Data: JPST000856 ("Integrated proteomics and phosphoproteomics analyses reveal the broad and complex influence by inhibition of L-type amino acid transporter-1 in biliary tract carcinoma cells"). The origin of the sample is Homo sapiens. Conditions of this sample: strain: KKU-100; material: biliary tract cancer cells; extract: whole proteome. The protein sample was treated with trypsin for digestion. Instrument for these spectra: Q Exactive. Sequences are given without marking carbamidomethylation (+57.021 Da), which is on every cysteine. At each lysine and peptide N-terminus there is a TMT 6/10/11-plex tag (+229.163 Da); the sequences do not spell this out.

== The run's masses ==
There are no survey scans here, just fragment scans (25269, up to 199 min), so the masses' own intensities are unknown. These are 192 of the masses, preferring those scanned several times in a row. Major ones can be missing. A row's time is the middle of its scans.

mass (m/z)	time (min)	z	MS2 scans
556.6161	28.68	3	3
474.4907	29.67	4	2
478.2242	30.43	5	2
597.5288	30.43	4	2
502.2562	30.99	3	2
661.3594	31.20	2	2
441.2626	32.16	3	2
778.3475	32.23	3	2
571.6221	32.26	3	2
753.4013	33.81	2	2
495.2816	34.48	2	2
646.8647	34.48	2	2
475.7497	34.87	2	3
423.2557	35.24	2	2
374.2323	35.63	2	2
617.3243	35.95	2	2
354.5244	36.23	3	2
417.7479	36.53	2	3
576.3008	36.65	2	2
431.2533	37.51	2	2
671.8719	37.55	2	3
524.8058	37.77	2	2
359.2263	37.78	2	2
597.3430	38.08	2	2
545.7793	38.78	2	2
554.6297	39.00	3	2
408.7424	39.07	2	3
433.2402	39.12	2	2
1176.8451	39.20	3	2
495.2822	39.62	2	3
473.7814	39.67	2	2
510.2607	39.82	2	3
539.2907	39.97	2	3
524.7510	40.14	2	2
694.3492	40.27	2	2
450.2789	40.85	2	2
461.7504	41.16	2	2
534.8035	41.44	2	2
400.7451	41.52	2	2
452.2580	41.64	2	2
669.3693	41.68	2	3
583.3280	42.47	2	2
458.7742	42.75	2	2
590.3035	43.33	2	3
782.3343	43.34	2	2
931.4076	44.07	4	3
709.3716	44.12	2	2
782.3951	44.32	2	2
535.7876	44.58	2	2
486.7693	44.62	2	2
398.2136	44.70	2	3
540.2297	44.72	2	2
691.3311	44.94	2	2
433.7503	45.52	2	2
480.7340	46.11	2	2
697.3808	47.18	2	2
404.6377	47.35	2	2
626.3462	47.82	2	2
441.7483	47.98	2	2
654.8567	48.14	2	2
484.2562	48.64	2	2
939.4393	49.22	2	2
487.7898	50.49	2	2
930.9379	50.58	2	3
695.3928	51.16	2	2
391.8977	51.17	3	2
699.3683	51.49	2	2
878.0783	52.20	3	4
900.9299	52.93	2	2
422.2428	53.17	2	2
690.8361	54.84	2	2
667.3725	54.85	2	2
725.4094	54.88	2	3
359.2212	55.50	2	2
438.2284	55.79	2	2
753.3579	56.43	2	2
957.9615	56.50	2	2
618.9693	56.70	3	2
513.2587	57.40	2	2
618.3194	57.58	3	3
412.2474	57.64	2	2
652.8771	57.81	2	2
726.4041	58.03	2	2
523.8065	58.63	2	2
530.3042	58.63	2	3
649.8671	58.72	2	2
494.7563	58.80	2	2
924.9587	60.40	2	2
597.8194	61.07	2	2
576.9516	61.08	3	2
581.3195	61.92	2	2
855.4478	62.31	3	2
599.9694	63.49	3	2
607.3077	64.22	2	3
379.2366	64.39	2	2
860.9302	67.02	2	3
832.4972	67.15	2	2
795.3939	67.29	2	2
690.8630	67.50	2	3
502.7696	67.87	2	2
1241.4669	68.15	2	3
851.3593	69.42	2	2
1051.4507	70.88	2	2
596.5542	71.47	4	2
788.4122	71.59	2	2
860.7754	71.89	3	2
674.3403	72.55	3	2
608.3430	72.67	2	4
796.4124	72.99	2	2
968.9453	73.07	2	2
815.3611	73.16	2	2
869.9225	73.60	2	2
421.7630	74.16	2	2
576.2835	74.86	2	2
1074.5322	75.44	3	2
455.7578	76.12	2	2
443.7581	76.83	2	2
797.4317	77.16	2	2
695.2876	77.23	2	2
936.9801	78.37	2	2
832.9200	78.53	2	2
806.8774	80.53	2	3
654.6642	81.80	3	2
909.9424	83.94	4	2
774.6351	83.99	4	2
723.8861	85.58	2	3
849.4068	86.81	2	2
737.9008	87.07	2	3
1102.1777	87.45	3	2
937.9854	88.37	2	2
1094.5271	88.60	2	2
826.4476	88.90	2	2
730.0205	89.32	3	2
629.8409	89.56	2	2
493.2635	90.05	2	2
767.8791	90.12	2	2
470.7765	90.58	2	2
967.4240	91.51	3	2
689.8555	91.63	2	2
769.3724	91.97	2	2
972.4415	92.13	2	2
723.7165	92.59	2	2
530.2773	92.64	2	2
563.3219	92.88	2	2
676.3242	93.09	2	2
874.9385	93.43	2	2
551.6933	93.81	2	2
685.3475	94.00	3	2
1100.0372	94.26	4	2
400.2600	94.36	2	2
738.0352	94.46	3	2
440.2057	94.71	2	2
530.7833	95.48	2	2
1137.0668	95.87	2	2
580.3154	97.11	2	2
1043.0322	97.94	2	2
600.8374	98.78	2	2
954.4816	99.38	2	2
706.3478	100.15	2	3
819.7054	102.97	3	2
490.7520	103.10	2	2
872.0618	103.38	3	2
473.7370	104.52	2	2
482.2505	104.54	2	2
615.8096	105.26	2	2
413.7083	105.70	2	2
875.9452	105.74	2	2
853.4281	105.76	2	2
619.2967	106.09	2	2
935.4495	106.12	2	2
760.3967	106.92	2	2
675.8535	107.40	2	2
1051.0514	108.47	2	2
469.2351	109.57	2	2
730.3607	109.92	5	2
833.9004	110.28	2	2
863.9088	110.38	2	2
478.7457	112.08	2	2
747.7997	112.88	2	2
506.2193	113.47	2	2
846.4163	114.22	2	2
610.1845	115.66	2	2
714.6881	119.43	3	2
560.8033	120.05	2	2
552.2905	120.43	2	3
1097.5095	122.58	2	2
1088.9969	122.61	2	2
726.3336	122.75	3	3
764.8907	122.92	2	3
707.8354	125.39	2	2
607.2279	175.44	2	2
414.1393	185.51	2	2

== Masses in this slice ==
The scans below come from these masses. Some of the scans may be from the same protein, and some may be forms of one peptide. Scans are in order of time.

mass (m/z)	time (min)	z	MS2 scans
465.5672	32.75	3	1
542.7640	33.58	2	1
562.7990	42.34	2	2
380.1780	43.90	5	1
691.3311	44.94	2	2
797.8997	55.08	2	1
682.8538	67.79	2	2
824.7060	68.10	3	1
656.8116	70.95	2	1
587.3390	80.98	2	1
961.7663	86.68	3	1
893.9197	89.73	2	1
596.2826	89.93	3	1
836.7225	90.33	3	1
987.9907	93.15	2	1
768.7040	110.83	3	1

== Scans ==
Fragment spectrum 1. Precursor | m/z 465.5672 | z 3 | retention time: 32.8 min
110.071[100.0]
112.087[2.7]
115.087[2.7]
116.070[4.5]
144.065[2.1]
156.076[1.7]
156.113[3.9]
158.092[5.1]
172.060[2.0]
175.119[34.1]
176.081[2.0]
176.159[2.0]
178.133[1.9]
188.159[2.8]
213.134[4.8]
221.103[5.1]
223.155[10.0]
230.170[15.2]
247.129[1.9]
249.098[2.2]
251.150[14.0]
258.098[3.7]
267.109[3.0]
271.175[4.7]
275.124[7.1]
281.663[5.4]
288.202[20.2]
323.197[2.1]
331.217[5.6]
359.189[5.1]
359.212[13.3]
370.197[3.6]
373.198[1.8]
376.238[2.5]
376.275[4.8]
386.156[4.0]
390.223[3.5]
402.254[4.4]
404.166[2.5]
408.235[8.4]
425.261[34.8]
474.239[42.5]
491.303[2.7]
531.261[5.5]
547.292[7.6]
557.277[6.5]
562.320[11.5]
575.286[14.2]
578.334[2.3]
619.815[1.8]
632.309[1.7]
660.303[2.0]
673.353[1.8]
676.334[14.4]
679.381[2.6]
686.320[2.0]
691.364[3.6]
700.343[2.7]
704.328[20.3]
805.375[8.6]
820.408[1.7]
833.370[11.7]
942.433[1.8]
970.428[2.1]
Interpretation: EDTEEHHLR
Confidence in the match: very high
Next best: none
From: Heterogeneous nuclear ribonucleoproteins A2/B1 (HNRNPA2B1, P22626) (or a close relative)
Peaks accounted for: 110.071 imm. H, 112.087 imm. R-17, 158.092 y1-17, 175.119 y1, 213.134 y3^2, 223.155 int HL-28, 230.170 intact tag, 247.129 int HH-28, 249.098 int EH-18, 251.150 int HL, 267.109 int EH, 271.175 y2-17, 275.124 int HH, 281.663 y4^2, 288.202 y2, 331.217 a1, 359.212 b1, 386.156 int EHH-18, 404.166 int EHH, 408.235 y3-17, 425.261 y3, 474.239 b2, 547.292 a3, 557.277 b3-18, 562.320 y4, 575.286 b3, 673.353 y5-18, 676.334 a4, 686.320 b4-18, 691.364 y5, 704.328 b4, 805.375 a5, 820.408 y6, 833.370 b5, 942.433 a6, 970.428 b6

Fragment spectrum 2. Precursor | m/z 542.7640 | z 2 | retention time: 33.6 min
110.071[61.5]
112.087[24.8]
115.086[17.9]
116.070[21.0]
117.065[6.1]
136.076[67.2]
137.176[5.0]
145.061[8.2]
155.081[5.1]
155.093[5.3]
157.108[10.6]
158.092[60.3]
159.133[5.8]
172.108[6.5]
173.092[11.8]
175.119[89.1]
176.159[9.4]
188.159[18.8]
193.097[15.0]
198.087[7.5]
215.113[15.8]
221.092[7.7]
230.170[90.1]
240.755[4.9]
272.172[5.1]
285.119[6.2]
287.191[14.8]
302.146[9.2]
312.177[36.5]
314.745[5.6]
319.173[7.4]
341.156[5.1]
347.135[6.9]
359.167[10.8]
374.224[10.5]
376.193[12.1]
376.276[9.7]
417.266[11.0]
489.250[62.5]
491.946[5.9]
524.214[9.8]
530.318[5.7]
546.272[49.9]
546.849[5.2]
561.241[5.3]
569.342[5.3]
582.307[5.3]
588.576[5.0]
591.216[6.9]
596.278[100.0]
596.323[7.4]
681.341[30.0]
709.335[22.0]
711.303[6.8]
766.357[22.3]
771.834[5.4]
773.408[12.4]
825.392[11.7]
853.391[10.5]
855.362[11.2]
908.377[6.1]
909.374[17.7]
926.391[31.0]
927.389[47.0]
Interpretation: GSDGYGSGR
Confidence in the match: very high
Next best: none
From: Heterogeneous nuclear ribonucleoproteins A2/B1 (HNRNPA2B1, P22626)
Peaks accounted for: 112.087 imm. R-17, 117.065 int GS-28, 136.076 imm. Y, 145.061 int GS, 157.108 y1-18, 158.092 y1-17, 175.119 y1, 193.097 int GY-28, 215.113 y2-17, 221.092 int GY, 230.170 intact tag, 287.191 b1, 302.146 y3-17, 319.173 y3, 359.167 y4-17, 374.224 b2, 376.193 y4, 489.250 b3, 546.272 b4, 596.278 y6, 681.341 a5, 709.335 b5, 711.303 y7, 766.357 b6, 825.392 a7, 853.391 b7

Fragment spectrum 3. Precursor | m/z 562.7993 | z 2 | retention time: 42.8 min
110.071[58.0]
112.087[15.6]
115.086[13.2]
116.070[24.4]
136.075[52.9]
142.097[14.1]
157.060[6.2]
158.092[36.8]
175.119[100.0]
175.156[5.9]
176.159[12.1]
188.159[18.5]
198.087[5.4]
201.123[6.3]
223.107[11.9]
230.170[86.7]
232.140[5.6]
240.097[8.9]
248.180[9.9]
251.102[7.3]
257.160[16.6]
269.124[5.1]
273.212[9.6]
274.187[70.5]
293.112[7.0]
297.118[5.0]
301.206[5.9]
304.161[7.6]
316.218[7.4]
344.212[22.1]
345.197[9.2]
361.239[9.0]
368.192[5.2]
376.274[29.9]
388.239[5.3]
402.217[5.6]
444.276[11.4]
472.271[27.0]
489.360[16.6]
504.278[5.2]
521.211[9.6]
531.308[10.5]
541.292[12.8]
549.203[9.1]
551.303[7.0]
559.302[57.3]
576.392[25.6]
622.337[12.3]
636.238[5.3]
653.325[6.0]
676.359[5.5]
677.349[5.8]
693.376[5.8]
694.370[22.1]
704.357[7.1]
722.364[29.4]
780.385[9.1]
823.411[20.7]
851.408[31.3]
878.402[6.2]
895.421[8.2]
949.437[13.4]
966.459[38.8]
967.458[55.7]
Interpretation: NQSYEVR
Confidence in the match: very high
Next best: none
From: Probable ATP-dependent RNA helicase DDX60-like (DDX60L, Q5H9U9)
Peaks accounted for: 112.087 imm. R-17, 136.075 imm. Y, 158.092 y1-17, 175.119 y1, 223.107 int SY-28, 230.170 intact tag, 251.102 int SY, 257.160 y2-17, 274.187 y2, 293.112 int YE, 316.218 a1, 344.212 b1, 444.276 a2, 472.271 b2, 531.308 a3, 541.292 b3-18, 559.302 b3, 653.325 y5, 694.370 a4, 704.357 b4-18, 722.364 b4, 823.411 a5, 851.408 b5

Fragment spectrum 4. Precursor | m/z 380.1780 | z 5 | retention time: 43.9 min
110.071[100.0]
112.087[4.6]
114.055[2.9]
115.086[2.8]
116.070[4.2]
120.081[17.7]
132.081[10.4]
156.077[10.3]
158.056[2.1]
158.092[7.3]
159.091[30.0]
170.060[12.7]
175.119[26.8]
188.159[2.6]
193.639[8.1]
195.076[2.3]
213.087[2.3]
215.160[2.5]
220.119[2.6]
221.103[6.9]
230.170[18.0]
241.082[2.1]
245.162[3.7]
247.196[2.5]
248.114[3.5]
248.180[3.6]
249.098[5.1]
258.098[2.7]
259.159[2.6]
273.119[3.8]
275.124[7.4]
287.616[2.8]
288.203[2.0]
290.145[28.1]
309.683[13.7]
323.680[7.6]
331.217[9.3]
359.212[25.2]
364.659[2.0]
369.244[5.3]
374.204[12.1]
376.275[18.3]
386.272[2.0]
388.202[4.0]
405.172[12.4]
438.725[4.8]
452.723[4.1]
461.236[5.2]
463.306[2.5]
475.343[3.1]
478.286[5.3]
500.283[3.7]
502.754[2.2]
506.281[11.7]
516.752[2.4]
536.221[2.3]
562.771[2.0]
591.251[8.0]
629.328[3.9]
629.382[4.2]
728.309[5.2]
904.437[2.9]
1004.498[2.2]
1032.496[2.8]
Interpretation: RMEEEQHHWDDR
Confidence in the match: very high
Next best: none
From: Zinc finger RNA-binding protein (ZFR, Q96KR1)
Peaks accounted for: 110.071 imm. H, 112.087 imm. R-17, 158.092 y1-17, 159.091 imm. W, 175.119 y1, 193.639 b1^2, 230.170 intact tag, 259.159 b2^2, 273.119 y2-17, 275.124 int HH, 287.616 y4-17^2, 290.145 y2, 323.680 b3^2, 364.659 y5^2, 386.272 b1, 388.202 b4^2, 405.172 y3, 452.723 b5^2, 500.283 b2-17, 516.752 b6^2, 591.251 y4, 629.328 b3-17, 728.309 y5, 904.437 b5, 1004.498 a6, 1032.496 b6

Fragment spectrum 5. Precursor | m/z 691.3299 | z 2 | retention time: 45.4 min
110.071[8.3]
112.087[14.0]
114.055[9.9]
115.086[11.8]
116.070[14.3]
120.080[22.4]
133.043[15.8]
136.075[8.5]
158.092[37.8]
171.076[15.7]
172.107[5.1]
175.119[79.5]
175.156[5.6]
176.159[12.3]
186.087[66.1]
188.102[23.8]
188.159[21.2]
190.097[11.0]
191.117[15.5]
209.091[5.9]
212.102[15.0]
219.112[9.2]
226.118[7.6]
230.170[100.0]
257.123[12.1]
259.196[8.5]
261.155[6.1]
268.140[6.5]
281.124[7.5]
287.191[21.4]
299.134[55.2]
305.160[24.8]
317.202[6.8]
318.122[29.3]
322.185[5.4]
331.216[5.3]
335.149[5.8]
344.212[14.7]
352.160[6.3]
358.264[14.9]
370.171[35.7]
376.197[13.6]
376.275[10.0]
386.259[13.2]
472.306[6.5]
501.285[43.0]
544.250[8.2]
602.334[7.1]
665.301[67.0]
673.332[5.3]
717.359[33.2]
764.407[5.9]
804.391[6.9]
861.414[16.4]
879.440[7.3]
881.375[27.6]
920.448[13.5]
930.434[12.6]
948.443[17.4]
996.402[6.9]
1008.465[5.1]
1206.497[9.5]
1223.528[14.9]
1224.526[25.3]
Interpretation: GVN[Deamidated]TDSGSVCR
Confidence in the match: very high
Next best: none
From: Xaa-Pro dipeptidase (PEPD, P12955)
Peaks accounted for: 112.087 imm. R-17, 133.043 imm. C(cam), 158.092 y1-17, 175.119 y1, 230.170 intact tag, 259.196 a1, 281.124 y5-17^2, 287.191 b1, 318.122 y2-17, 335.149 y2, 358.264 a2, 386.259 b2, 501.285 b3, 602.334 b4, 665.301 y6, 717.359 b5, 804.391 b6, 861.414 b7, 881.375 y8, 920.448 a8, 930.434 b8-18, 948.443 b8, 996.402 y9

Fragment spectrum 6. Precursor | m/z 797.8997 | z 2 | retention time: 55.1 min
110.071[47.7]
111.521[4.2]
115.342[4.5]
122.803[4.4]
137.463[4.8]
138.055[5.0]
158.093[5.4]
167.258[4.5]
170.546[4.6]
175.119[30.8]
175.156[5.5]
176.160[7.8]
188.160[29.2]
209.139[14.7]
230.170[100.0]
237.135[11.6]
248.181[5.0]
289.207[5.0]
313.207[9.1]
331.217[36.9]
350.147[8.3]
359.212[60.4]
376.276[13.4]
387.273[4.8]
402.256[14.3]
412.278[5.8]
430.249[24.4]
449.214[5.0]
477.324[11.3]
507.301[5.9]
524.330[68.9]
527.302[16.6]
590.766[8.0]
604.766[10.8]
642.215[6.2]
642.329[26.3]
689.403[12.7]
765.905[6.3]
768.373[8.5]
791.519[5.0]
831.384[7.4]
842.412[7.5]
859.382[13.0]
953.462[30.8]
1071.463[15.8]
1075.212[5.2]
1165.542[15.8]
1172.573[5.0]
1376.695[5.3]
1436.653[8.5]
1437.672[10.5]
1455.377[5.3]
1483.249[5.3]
Interpretation: EAPDGCPDHVLR
Confidence in the match: very high
Next best: none
From: Neurochondrin (NCDN, Q9UBB6)
Peaks accounted for: 110.071 imm. H, 158.093 y1-17, 175.119 y1, 209.139 int HV-28, 230.170 intact tag, 237.135 int HV, 331.217 a1, 350.147 int PDH, 359.212 b1, 387.273 y3, 402.256 a2, 430.249 b2, 449.214 int PDHV, 507.301 y4-17, 524.330 y4, 527.302 b3, 604.766 b9^2, 642.215 int PDGCPD, 642.329 b4, 831.384 a6, 859.382 b6, 953.462 y8, 1071.463 b8, 1165.542 y10

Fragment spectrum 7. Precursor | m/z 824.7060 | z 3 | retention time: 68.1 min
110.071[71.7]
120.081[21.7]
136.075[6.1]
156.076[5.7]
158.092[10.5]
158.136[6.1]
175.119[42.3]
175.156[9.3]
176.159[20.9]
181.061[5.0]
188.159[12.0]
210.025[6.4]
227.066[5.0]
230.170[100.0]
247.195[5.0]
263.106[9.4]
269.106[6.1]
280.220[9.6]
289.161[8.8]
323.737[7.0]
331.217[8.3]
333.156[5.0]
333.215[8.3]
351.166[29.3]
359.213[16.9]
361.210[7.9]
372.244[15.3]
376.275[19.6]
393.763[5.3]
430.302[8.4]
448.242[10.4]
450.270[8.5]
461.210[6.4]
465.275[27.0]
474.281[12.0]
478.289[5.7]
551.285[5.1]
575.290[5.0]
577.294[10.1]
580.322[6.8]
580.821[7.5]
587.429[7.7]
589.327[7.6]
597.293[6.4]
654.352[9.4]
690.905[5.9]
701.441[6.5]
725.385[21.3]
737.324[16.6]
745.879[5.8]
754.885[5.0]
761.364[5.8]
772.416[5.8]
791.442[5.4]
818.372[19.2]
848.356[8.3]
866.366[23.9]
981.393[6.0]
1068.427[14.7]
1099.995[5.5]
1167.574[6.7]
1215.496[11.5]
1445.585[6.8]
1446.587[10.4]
Interpretation: KSS[Phospho]ADTEFSDECTTAER
Confidence in the match: moderate
Next best: KS[Phospho]SADTEFSDECTTAER (very low)
From: 3'-5' RNA helicase YTHDC2 (YTHDC2, Q9H6S0)
Fragments explained for the first candidate: 120.081 imm. F, 158.092 y1-17, 175.119 y1, 230.170 intact tag, 372.244 b3-98^2, 448.242 b4-17^2, 465.275 b5-98^2, 577.294 y5, 580.322 b7-98^2, 580.821 b7-98^2 M+1, 587.429 b1, 737.324 y6, 754.885 b10-98^2, 848.356 y7-18, 866.366 y7, 981.393 y8, 1068.427 y9, 1215.496 y10, 1445.585 y12, 1446.587 y12 M+1

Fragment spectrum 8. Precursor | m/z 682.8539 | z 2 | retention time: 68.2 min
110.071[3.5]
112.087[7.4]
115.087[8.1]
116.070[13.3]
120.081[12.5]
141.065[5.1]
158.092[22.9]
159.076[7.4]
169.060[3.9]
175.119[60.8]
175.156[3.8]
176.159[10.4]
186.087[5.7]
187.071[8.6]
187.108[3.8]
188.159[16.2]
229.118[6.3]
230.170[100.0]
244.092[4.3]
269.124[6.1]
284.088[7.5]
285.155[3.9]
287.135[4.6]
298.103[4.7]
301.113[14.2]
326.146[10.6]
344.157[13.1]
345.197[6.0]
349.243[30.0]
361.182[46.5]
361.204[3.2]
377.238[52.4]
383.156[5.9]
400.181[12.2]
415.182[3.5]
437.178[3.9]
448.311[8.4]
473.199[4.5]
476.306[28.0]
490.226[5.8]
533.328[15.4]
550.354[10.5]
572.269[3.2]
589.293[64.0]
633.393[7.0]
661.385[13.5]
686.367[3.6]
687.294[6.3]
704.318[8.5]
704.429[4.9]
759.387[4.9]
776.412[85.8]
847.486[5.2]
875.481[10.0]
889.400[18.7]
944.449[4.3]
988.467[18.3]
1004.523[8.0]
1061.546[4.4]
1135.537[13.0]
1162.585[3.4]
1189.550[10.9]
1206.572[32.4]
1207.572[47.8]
Interpretation: FVGQDVEGER
Confidence in the match: very high
Next best: none
From: CTP synthase 1 (CTPS1, P17812)
Peaks accounted for: 112.087 imm. R-17, 120.081 imm. F, 158.092 y1-17, 159.076 int EG-28, 169.060 int EG-18, 175.119 y1, 186.087 int GQ, 187.071 int EG, 229.118 int VE, 230.170 intact tag, 244.092 int QD, 285.155 int VGQ, 287.135 y2-17, 301.113 int GQD, 344.157 y3-17, 349.243 a1, 361.182 y3, 377.238 b1, 400.181 int VGQD, 415.182 int VEGE, 448.311 a2, 473.199 y4-17, 476.306 b2, 490.226 y4, 533.328 b3, 572.269 y5-17, 589.293 y5, 633.393 a4, 661.385 b4, 687.294 y6-17, 704.318 y6, 759.387 b5-17, 776.412 b5, 847.486 a6, 875.481 b6, 889.400 y8, 988.467 y9, 1004.523 b7, 1061.546 b8

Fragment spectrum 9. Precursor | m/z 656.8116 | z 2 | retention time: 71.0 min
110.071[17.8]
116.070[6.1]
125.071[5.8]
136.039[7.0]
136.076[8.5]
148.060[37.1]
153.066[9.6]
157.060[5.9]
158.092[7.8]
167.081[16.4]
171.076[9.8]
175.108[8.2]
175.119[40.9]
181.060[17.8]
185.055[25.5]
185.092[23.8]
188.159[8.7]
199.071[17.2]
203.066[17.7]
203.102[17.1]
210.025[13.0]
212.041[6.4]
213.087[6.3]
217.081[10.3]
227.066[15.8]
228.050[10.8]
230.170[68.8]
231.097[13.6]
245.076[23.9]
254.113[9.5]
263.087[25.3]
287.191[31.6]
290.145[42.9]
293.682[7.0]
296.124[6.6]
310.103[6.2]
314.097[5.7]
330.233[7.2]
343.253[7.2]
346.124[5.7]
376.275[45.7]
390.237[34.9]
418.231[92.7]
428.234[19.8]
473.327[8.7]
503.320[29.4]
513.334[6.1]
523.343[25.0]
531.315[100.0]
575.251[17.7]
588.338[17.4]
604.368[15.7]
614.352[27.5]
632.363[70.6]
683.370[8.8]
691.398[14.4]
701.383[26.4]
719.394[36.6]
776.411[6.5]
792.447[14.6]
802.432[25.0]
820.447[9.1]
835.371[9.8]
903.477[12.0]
Interpretation: GMLTSTTEDE
Confidence in the match: very high
Next best: none
From: Phosphatidate cytidylyltransferase 2 (CDS2, O95674)
Peaks accounted for: 148.060 y1, 175.108 int TT-28, 185.092 int TT-18, 203.102 int TT, 213.087 int TE-18, 230.170 intact tag, 231.097 int TE, 245.076 y2-18, 263.087 y2, 287.191 b1, 346.124 int TED, 390.237 a2, 418.231 b2, 503.320 a3, 531.315 b3, 604.368 a4, 614.352 b4-18, 632.363 b4, 691.398 a5, 701.383 b5-18, 719.394 b5, 792.447 a6, 802.432 b6-18, 820.447 b6, 903.477 b7-18

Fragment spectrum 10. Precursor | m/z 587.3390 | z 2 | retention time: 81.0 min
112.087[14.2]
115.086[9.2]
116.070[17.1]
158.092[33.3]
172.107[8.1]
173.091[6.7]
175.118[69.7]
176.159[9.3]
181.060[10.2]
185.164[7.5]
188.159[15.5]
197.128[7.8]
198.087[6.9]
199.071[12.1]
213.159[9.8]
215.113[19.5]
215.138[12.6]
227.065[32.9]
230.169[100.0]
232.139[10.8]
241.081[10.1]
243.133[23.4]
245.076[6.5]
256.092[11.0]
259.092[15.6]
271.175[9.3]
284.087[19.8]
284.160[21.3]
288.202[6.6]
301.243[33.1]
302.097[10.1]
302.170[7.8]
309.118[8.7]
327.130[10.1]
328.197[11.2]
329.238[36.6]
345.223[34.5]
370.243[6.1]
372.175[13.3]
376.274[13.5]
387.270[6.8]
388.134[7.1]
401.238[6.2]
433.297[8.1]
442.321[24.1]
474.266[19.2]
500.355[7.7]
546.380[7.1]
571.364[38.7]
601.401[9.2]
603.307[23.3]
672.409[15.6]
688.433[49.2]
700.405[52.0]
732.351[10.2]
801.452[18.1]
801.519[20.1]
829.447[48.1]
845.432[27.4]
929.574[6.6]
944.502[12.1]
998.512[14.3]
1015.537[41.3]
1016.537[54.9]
Interpretation: VLEEELGR
Confidence in the match: very high
Next best: none
From: Atypical kinase COQ8B, mitochondrial (COQ8B, Q96D53)
Peaks accounted for: 112.087 imm. R-17, 158.092 y1-17, 175.118 y1, 215.113 y2-17, 230.169 intact tag, 232.139 y2, 301.243 a1, 328.197 y3-17, 329.238 b1, 345.223 y3, 372.175 int LEE, 388.134 int EEE, 442.321 b2, 474.266 y4, 571.364 b3, 603.307 y5, 672.409 a4, 700.405 b4, 732.351 y6, 801.452 a5, 829.447 b5, 845.432 y7

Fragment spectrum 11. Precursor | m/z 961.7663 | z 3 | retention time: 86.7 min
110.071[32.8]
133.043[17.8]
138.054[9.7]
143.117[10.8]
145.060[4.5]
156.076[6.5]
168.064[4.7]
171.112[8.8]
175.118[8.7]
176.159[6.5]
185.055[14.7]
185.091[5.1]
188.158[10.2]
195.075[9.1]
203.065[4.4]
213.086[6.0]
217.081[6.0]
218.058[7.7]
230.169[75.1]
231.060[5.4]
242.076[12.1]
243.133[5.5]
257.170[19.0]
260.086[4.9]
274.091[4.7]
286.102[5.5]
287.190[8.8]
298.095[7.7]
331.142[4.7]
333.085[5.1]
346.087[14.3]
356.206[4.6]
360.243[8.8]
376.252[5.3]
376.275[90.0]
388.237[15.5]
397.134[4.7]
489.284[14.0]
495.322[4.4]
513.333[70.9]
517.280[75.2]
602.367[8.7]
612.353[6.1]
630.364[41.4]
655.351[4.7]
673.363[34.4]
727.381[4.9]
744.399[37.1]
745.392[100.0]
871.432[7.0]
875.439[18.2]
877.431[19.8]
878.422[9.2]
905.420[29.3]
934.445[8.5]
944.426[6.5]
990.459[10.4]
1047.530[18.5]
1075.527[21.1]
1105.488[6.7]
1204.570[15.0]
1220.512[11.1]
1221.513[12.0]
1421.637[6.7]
Interpretation: GTELDCGIETDSGVDDDMACHK
Confidence in the match: very high
Next best: none
From: Caspase-3 (CASP3, P42574)
Peaks accounted for: 110.071 imm. H, 133.043 imm. C(cam), 143.117 int GI-28, 145.060 int SG, 171.112 int GI, 185.055 int DS-18, 203.065 int DS, 217.081 int TD, 218.058 int CG, 230.169 intact tag, 231.060 int DD, 242.076 int DSG-18, 243.133 int EL, 257.170 y2^2, 260.086 int DSG, 287.190 b1, 298.095 int CH, 331.142 int CGI, 333.085 int DCG, 346.087 int DDD, 360.243 a2, 376.275 y1, 388.237 b2, 489.284 a3, 495.322 y2-18, 513.333 y2, 517.280 b3, 602.367 a4, 612.353 b4-18, 630.364 b4, 655.351 y3-18, 673.363 y3, 727.381 b5-18, 744.399 y4, 745.392 b5, 875.439 y5, 877.431 a6, 905.420 b6, 944.426 b7-18, 990.459 y6, 1047.530 a8, 1075.527 b8, 1105.488 y7, 1204.570 b9, 1220.512 y8, 1221.513 y8 M+1

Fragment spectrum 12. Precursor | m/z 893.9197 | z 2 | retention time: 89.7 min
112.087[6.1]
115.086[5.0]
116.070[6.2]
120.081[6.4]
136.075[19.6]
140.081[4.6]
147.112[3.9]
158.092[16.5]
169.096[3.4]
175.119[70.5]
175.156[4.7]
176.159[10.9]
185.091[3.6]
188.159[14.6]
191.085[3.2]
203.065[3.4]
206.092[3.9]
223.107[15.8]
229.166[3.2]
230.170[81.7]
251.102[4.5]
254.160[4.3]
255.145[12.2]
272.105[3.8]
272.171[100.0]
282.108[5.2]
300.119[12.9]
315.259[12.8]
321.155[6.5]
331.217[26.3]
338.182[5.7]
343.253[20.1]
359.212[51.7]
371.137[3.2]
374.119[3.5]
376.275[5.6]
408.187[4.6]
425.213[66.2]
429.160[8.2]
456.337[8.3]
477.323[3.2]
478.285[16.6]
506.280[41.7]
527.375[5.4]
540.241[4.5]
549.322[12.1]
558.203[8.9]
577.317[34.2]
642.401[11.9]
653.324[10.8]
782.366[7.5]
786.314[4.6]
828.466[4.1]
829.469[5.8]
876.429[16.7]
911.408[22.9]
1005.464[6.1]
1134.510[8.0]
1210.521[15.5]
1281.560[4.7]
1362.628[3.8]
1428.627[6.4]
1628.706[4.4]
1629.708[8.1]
Interpretation: EFAPSDEELDSYR
Confidence in the match: very high
Next best: none
From: Sperm-associated antigen 7 (SPAG7, O75391)
Peaks accounted for: 112.087 imm. R-17, 120.081 imm. F, 136.075 imm. Y, 158.092 y1-17, 169.096 int AP, 175.119 y1, 185.091 int PS, 203.065 int SD, 223.107 int SY-28, 230.170 intact tag, 251.102 int SY, 282.108 int PSD-18, 300.119 int PSD, 321.155 y2-17, 331.217 a1, 338.182 y2, 359.212 b1, 374.119 int DEE, 408.187 y3-17, 425.213 y3, 429.160 int PSDE, 478.285 a2, 506.280 b2, 540.241 y4, 549.322 a3, 558.203 int PSDEE, 577.317 b3, 653.324 y5, 782.366 y6, 876.429 b6, 911.408 y7, 1005.464 b7, 1134.510 b8, 1210.521 y10, 1281.560 y11, 1362.628 b10, 1428.627 y12

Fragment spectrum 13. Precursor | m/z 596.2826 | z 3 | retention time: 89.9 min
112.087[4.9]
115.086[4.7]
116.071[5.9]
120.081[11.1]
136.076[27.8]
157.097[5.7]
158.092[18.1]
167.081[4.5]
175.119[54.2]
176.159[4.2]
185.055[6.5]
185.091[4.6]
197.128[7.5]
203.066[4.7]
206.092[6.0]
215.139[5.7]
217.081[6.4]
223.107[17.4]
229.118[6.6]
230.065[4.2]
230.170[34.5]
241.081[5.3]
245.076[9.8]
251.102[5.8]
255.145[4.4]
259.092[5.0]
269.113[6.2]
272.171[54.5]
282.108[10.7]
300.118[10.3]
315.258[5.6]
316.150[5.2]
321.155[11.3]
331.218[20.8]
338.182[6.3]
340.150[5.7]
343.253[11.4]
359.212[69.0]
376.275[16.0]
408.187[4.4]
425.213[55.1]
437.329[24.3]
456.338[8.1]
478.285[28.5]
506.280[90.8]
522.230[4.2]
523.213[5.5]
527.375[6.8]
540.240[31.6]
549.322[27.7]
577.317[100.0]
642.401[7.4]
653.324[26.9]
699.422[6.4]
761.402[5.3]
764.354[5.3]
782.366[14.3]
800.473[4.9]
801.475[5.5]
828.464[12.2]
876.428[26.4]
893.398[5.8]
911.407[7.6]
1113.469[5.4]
The same neutral mass as scan 12, at another charge and at about the same time. Recurring here: scan 12's b6, y1, y2, y3, y4, y5, y6 and y7.
Interpretation: EFAPSDEELDSYR
Confidence in the match: very high
Next best: none
From: Sperm-associated antigen 7 (SPAG7, O75391)
Peaks accounted for: 112.087 imm. R-17, 120.081 imm. F, 136.076 imm. Y, 157.097 int PS-28, 158.092 y1-17, 167.081 int PS-18, 175.119 y1, 185.055 int SD-18, 185.091 int PS, 203.066 int SD, 217.081 int DE-28, 223.107 int SY-28, 229.118 int LD, 230.170 intact tag, 241.081 int EE-18, 245.076 int DE, 251.102 int SY, 259.092 int EE, 282.108 int PSD-18, 300.118 int PSD, 316.150 int LDS, 321.155 y2-17, 331.218 a1, 338.182 y2, 359.212 b1, 408.187 y3-17, 425.213 y3, 478.285 a2, 506.280 b2, 522.230 y4-18, 523.213 y4-17, 540.240 y4, 549.322 a3, 577.317 b3, 653.324 y5, 761.402 b5, 764.354 y6-18, 782.366 y6, 876.428 b6, 893.398 y7-18, 911.407 y7, 1113.469 y9

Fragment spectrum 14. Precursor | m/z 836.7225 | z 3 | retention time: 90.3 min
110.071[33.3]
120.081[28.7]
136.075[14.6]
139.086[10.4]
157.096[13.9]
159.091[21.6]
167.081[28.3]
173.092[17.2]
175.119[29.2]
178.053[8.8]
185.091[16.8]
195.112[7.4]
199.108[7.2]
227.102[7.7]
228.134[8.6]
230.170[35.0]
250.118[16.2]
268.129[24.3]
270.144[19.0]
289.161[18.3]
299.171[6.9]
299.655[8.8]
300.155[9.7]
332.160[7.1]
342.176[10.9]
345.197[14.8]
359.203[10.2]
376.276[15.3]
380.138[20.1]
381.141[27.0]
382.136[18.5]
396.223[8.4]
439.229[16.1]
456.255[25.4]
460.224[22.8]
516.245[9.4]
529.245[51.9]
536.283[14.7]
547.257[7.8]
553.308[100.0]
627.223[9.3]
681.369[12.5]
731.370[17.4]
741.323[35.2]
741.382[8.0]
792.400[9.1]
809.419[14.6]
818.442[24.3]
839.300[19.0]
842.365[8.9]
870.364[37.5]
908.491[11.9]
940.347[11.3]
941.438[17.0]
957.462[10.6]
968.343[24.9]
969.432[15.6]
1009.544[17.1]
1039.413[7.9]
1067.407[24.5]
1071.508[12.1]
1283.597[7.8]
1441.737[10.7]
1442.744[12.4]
Interpretation: DDS[Phospho]PDEVPSTFTVQQPPPSR
Confidence in the match: very high
Next best: none
From: Chimeric ERCC6-PGBD3 protein (ERCC6, P0DP91) (or a close relative)
Peaks accounted for: 120.081 imm. F, 157.096 int PS-28, 167.081 int PS-18, 175.119 y1, 185.091 int PS, 195.112 int PP, 228.134 int VQ, 230.170 intact tag, 342.176 y3-17, 345.197 b1, 359.203 y3, 439.229 y4-17, 456.255 y4, 460.224 b2, 529.245 b3-98, 536.283 y5-17, 553.308 y5, 627.223 b3, 681.369 y6, 741.323 b5-98, 792.400 y7-17, 809.419 y7, 839.300 b5, 870.364 b6-98, 908.491 y8, 940.347 a6, 968.343 b6, 969.432 b7-98, 1009.544 y9, 1039.413 a7, 1067.407 b7, 1441.737 y13, 1442.744 y13 M+1

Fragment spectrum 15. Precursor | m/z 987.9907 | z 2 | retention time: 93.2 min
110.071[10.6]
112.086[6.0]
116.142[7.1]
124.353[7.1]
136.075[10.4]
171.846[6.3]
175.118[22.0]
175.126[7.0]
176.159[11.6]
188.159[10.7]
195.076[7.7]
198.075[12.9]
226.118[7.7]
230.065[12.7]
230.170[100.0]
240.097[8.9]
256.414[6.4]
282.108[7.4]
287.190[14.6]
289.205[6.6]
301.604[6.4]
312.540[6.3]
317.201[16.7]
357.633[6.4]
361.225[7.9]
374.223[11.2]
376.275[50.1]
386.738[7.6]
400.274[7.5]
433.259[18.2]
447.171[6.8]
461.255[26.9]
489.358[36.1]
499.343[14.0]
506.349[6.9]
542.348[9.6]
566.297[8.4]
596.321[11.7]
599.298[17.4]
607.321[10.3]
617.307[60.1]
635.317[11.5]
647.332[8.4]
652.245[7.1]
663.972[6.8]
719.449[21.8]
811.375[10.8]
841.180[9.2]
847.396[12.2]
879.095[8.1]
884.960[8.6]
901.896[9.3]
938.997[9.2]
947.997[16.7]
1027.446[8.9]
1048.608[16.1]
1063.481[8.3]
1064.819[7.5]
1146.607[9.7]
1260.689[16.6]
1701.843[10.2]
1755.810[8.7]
Interpretation: SGSSS[Phospho]PDSEITELK
Confidence in the match: moderate
Next best: SGSS[Phospho]SPDSEITELK (very low)
From: CTP synthase 1 (CTPS1, P17812)
Fragments explained for the first candidate: 230.170 intact tag, 289.205 a1, 317.201 b1, 374.223 b2, 376.275 y1, 433.259 a3, 461.255 b3, 489.358 y2, 617.307 b5-98, 719.449 y4, 938.997 p-98^2, 1048.608 y7, 1146.607 y8-17, 1260.689 y9

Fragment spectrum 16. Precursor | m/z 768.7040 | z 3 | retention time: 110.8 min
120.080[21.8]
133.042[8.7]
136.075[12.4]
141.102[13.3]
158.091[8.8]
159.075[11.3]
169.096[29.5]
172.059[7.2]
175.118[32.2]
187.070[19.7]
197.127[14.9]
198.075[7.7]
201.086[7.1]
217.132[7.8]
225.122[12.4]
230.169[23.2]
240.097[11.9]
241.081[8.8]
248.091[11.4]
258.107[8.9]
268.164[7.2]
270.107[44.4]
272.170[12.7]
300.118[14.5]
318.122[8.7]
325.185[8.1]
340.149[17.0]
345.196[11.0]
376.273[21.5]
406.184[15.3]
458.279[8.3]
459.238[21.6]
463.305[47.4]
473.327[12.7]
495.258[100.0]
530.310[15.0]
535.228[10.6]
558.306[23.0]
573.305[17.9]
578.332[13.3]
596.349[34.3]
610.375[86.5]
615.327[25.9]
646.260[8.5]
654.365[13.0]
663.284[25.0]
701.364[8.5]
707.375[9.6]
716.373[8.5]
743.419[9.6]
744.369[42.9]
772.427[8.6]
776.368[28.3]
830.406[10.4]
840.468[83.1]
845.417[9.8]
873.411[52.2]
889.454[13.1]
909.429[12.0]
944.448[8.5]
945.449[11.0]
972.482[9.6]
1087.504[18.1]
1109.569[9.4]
Interpretation: DNVGEEVDAEQLIQEACR
Confidence in the match: very high
Next best: none
From: Deoxynucleotidyltransferase terminal-interacting protein 1 (DNTTIP1, Q9H147)
Peaks accounted for: 133.042 imm. C(cam), 158.091 y1-17, 175.118 y1, 230.169 intact tag, 318.122 y2-17, 345.196 b1, 406.184 y3, 459.238 b2, 530.310 a3, 535.228 y4, 558.306 b3, 615.327 b4, 646.260 y5-17, 663.284 y5, 716.373 a5, 744.369 b5, 776.368 y6, 845.417 a6, 873.411 b6, 889.454 y7, 972.482 b7, 1087.504 b8

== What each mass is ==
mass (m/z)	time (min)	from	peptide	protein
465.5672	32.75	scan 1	EDTEEHHLR	HNRNPA2B1 (or a close relative)
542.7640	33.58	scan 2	GSDGYGSGR	HNRNPA2B1
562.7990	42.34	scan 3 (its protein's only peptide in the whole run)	NQSYEVR	DDX60L (rests on one peptide)
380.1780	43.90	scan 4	RMEEEQHHWDDR	ZFR
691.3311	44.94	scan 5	GVN[Deamidated]TDSGSVCR	PEPD
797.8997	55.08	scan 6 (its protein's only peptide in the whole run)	EAPDGCPDHVLR	NCDN (rests on one peptide)
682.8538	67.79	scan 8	FVGQDVEGER	CTPS1
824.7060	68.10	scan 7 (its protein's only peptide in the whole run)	KSS[Phospho]ADTEFSDECTTAER (site uncertain)	YTHDC2 (rests on one peptide)
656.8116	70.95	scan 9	GMLTSTTEDE	CDS2
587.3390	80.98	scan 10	VLEEELGR	COQ8B
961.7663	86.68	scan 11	GTELDCGIETDSGVDDDMACHK	CASP3
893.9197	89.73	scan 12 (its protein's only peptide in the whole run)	EFAPSDEELDSYR	SPAG7 (rests on one peptide)
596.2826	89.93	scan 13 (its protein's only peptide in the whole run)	EFAPSDEELDSYR	SPAG7 (rests on one peptide)
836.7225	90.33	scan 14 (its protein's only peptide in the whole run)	DDS[Phospho]PDEVPSTFTVQQPPPSR	ERCC6 (or a close relative) (rests on one peptide)
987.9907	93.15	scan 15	SGSSS[Phospho]PDSEITELK (site uncertain)	CTPS1
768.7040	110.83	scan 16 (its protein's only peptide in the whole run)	DNVGEEVDAEQLIQEACR	DNTTIP1 (rests on one peptide)

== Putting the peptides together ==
- Scans 1 and 2: 2 peptides of Heterogeneous nuclear ribonucleoproteins A2/B1 (HNRNPA2B1, P22626). These scans cover residues 121-129 and 230-238 of its 353 residues. 1 of the peptides could also come from a close relative.
- Scans 8 and 15: 2 peptides of CTP synthase 1 (CTPS1, P17812). These scans cover residues 499-508 and 571-584 of its 591 residues.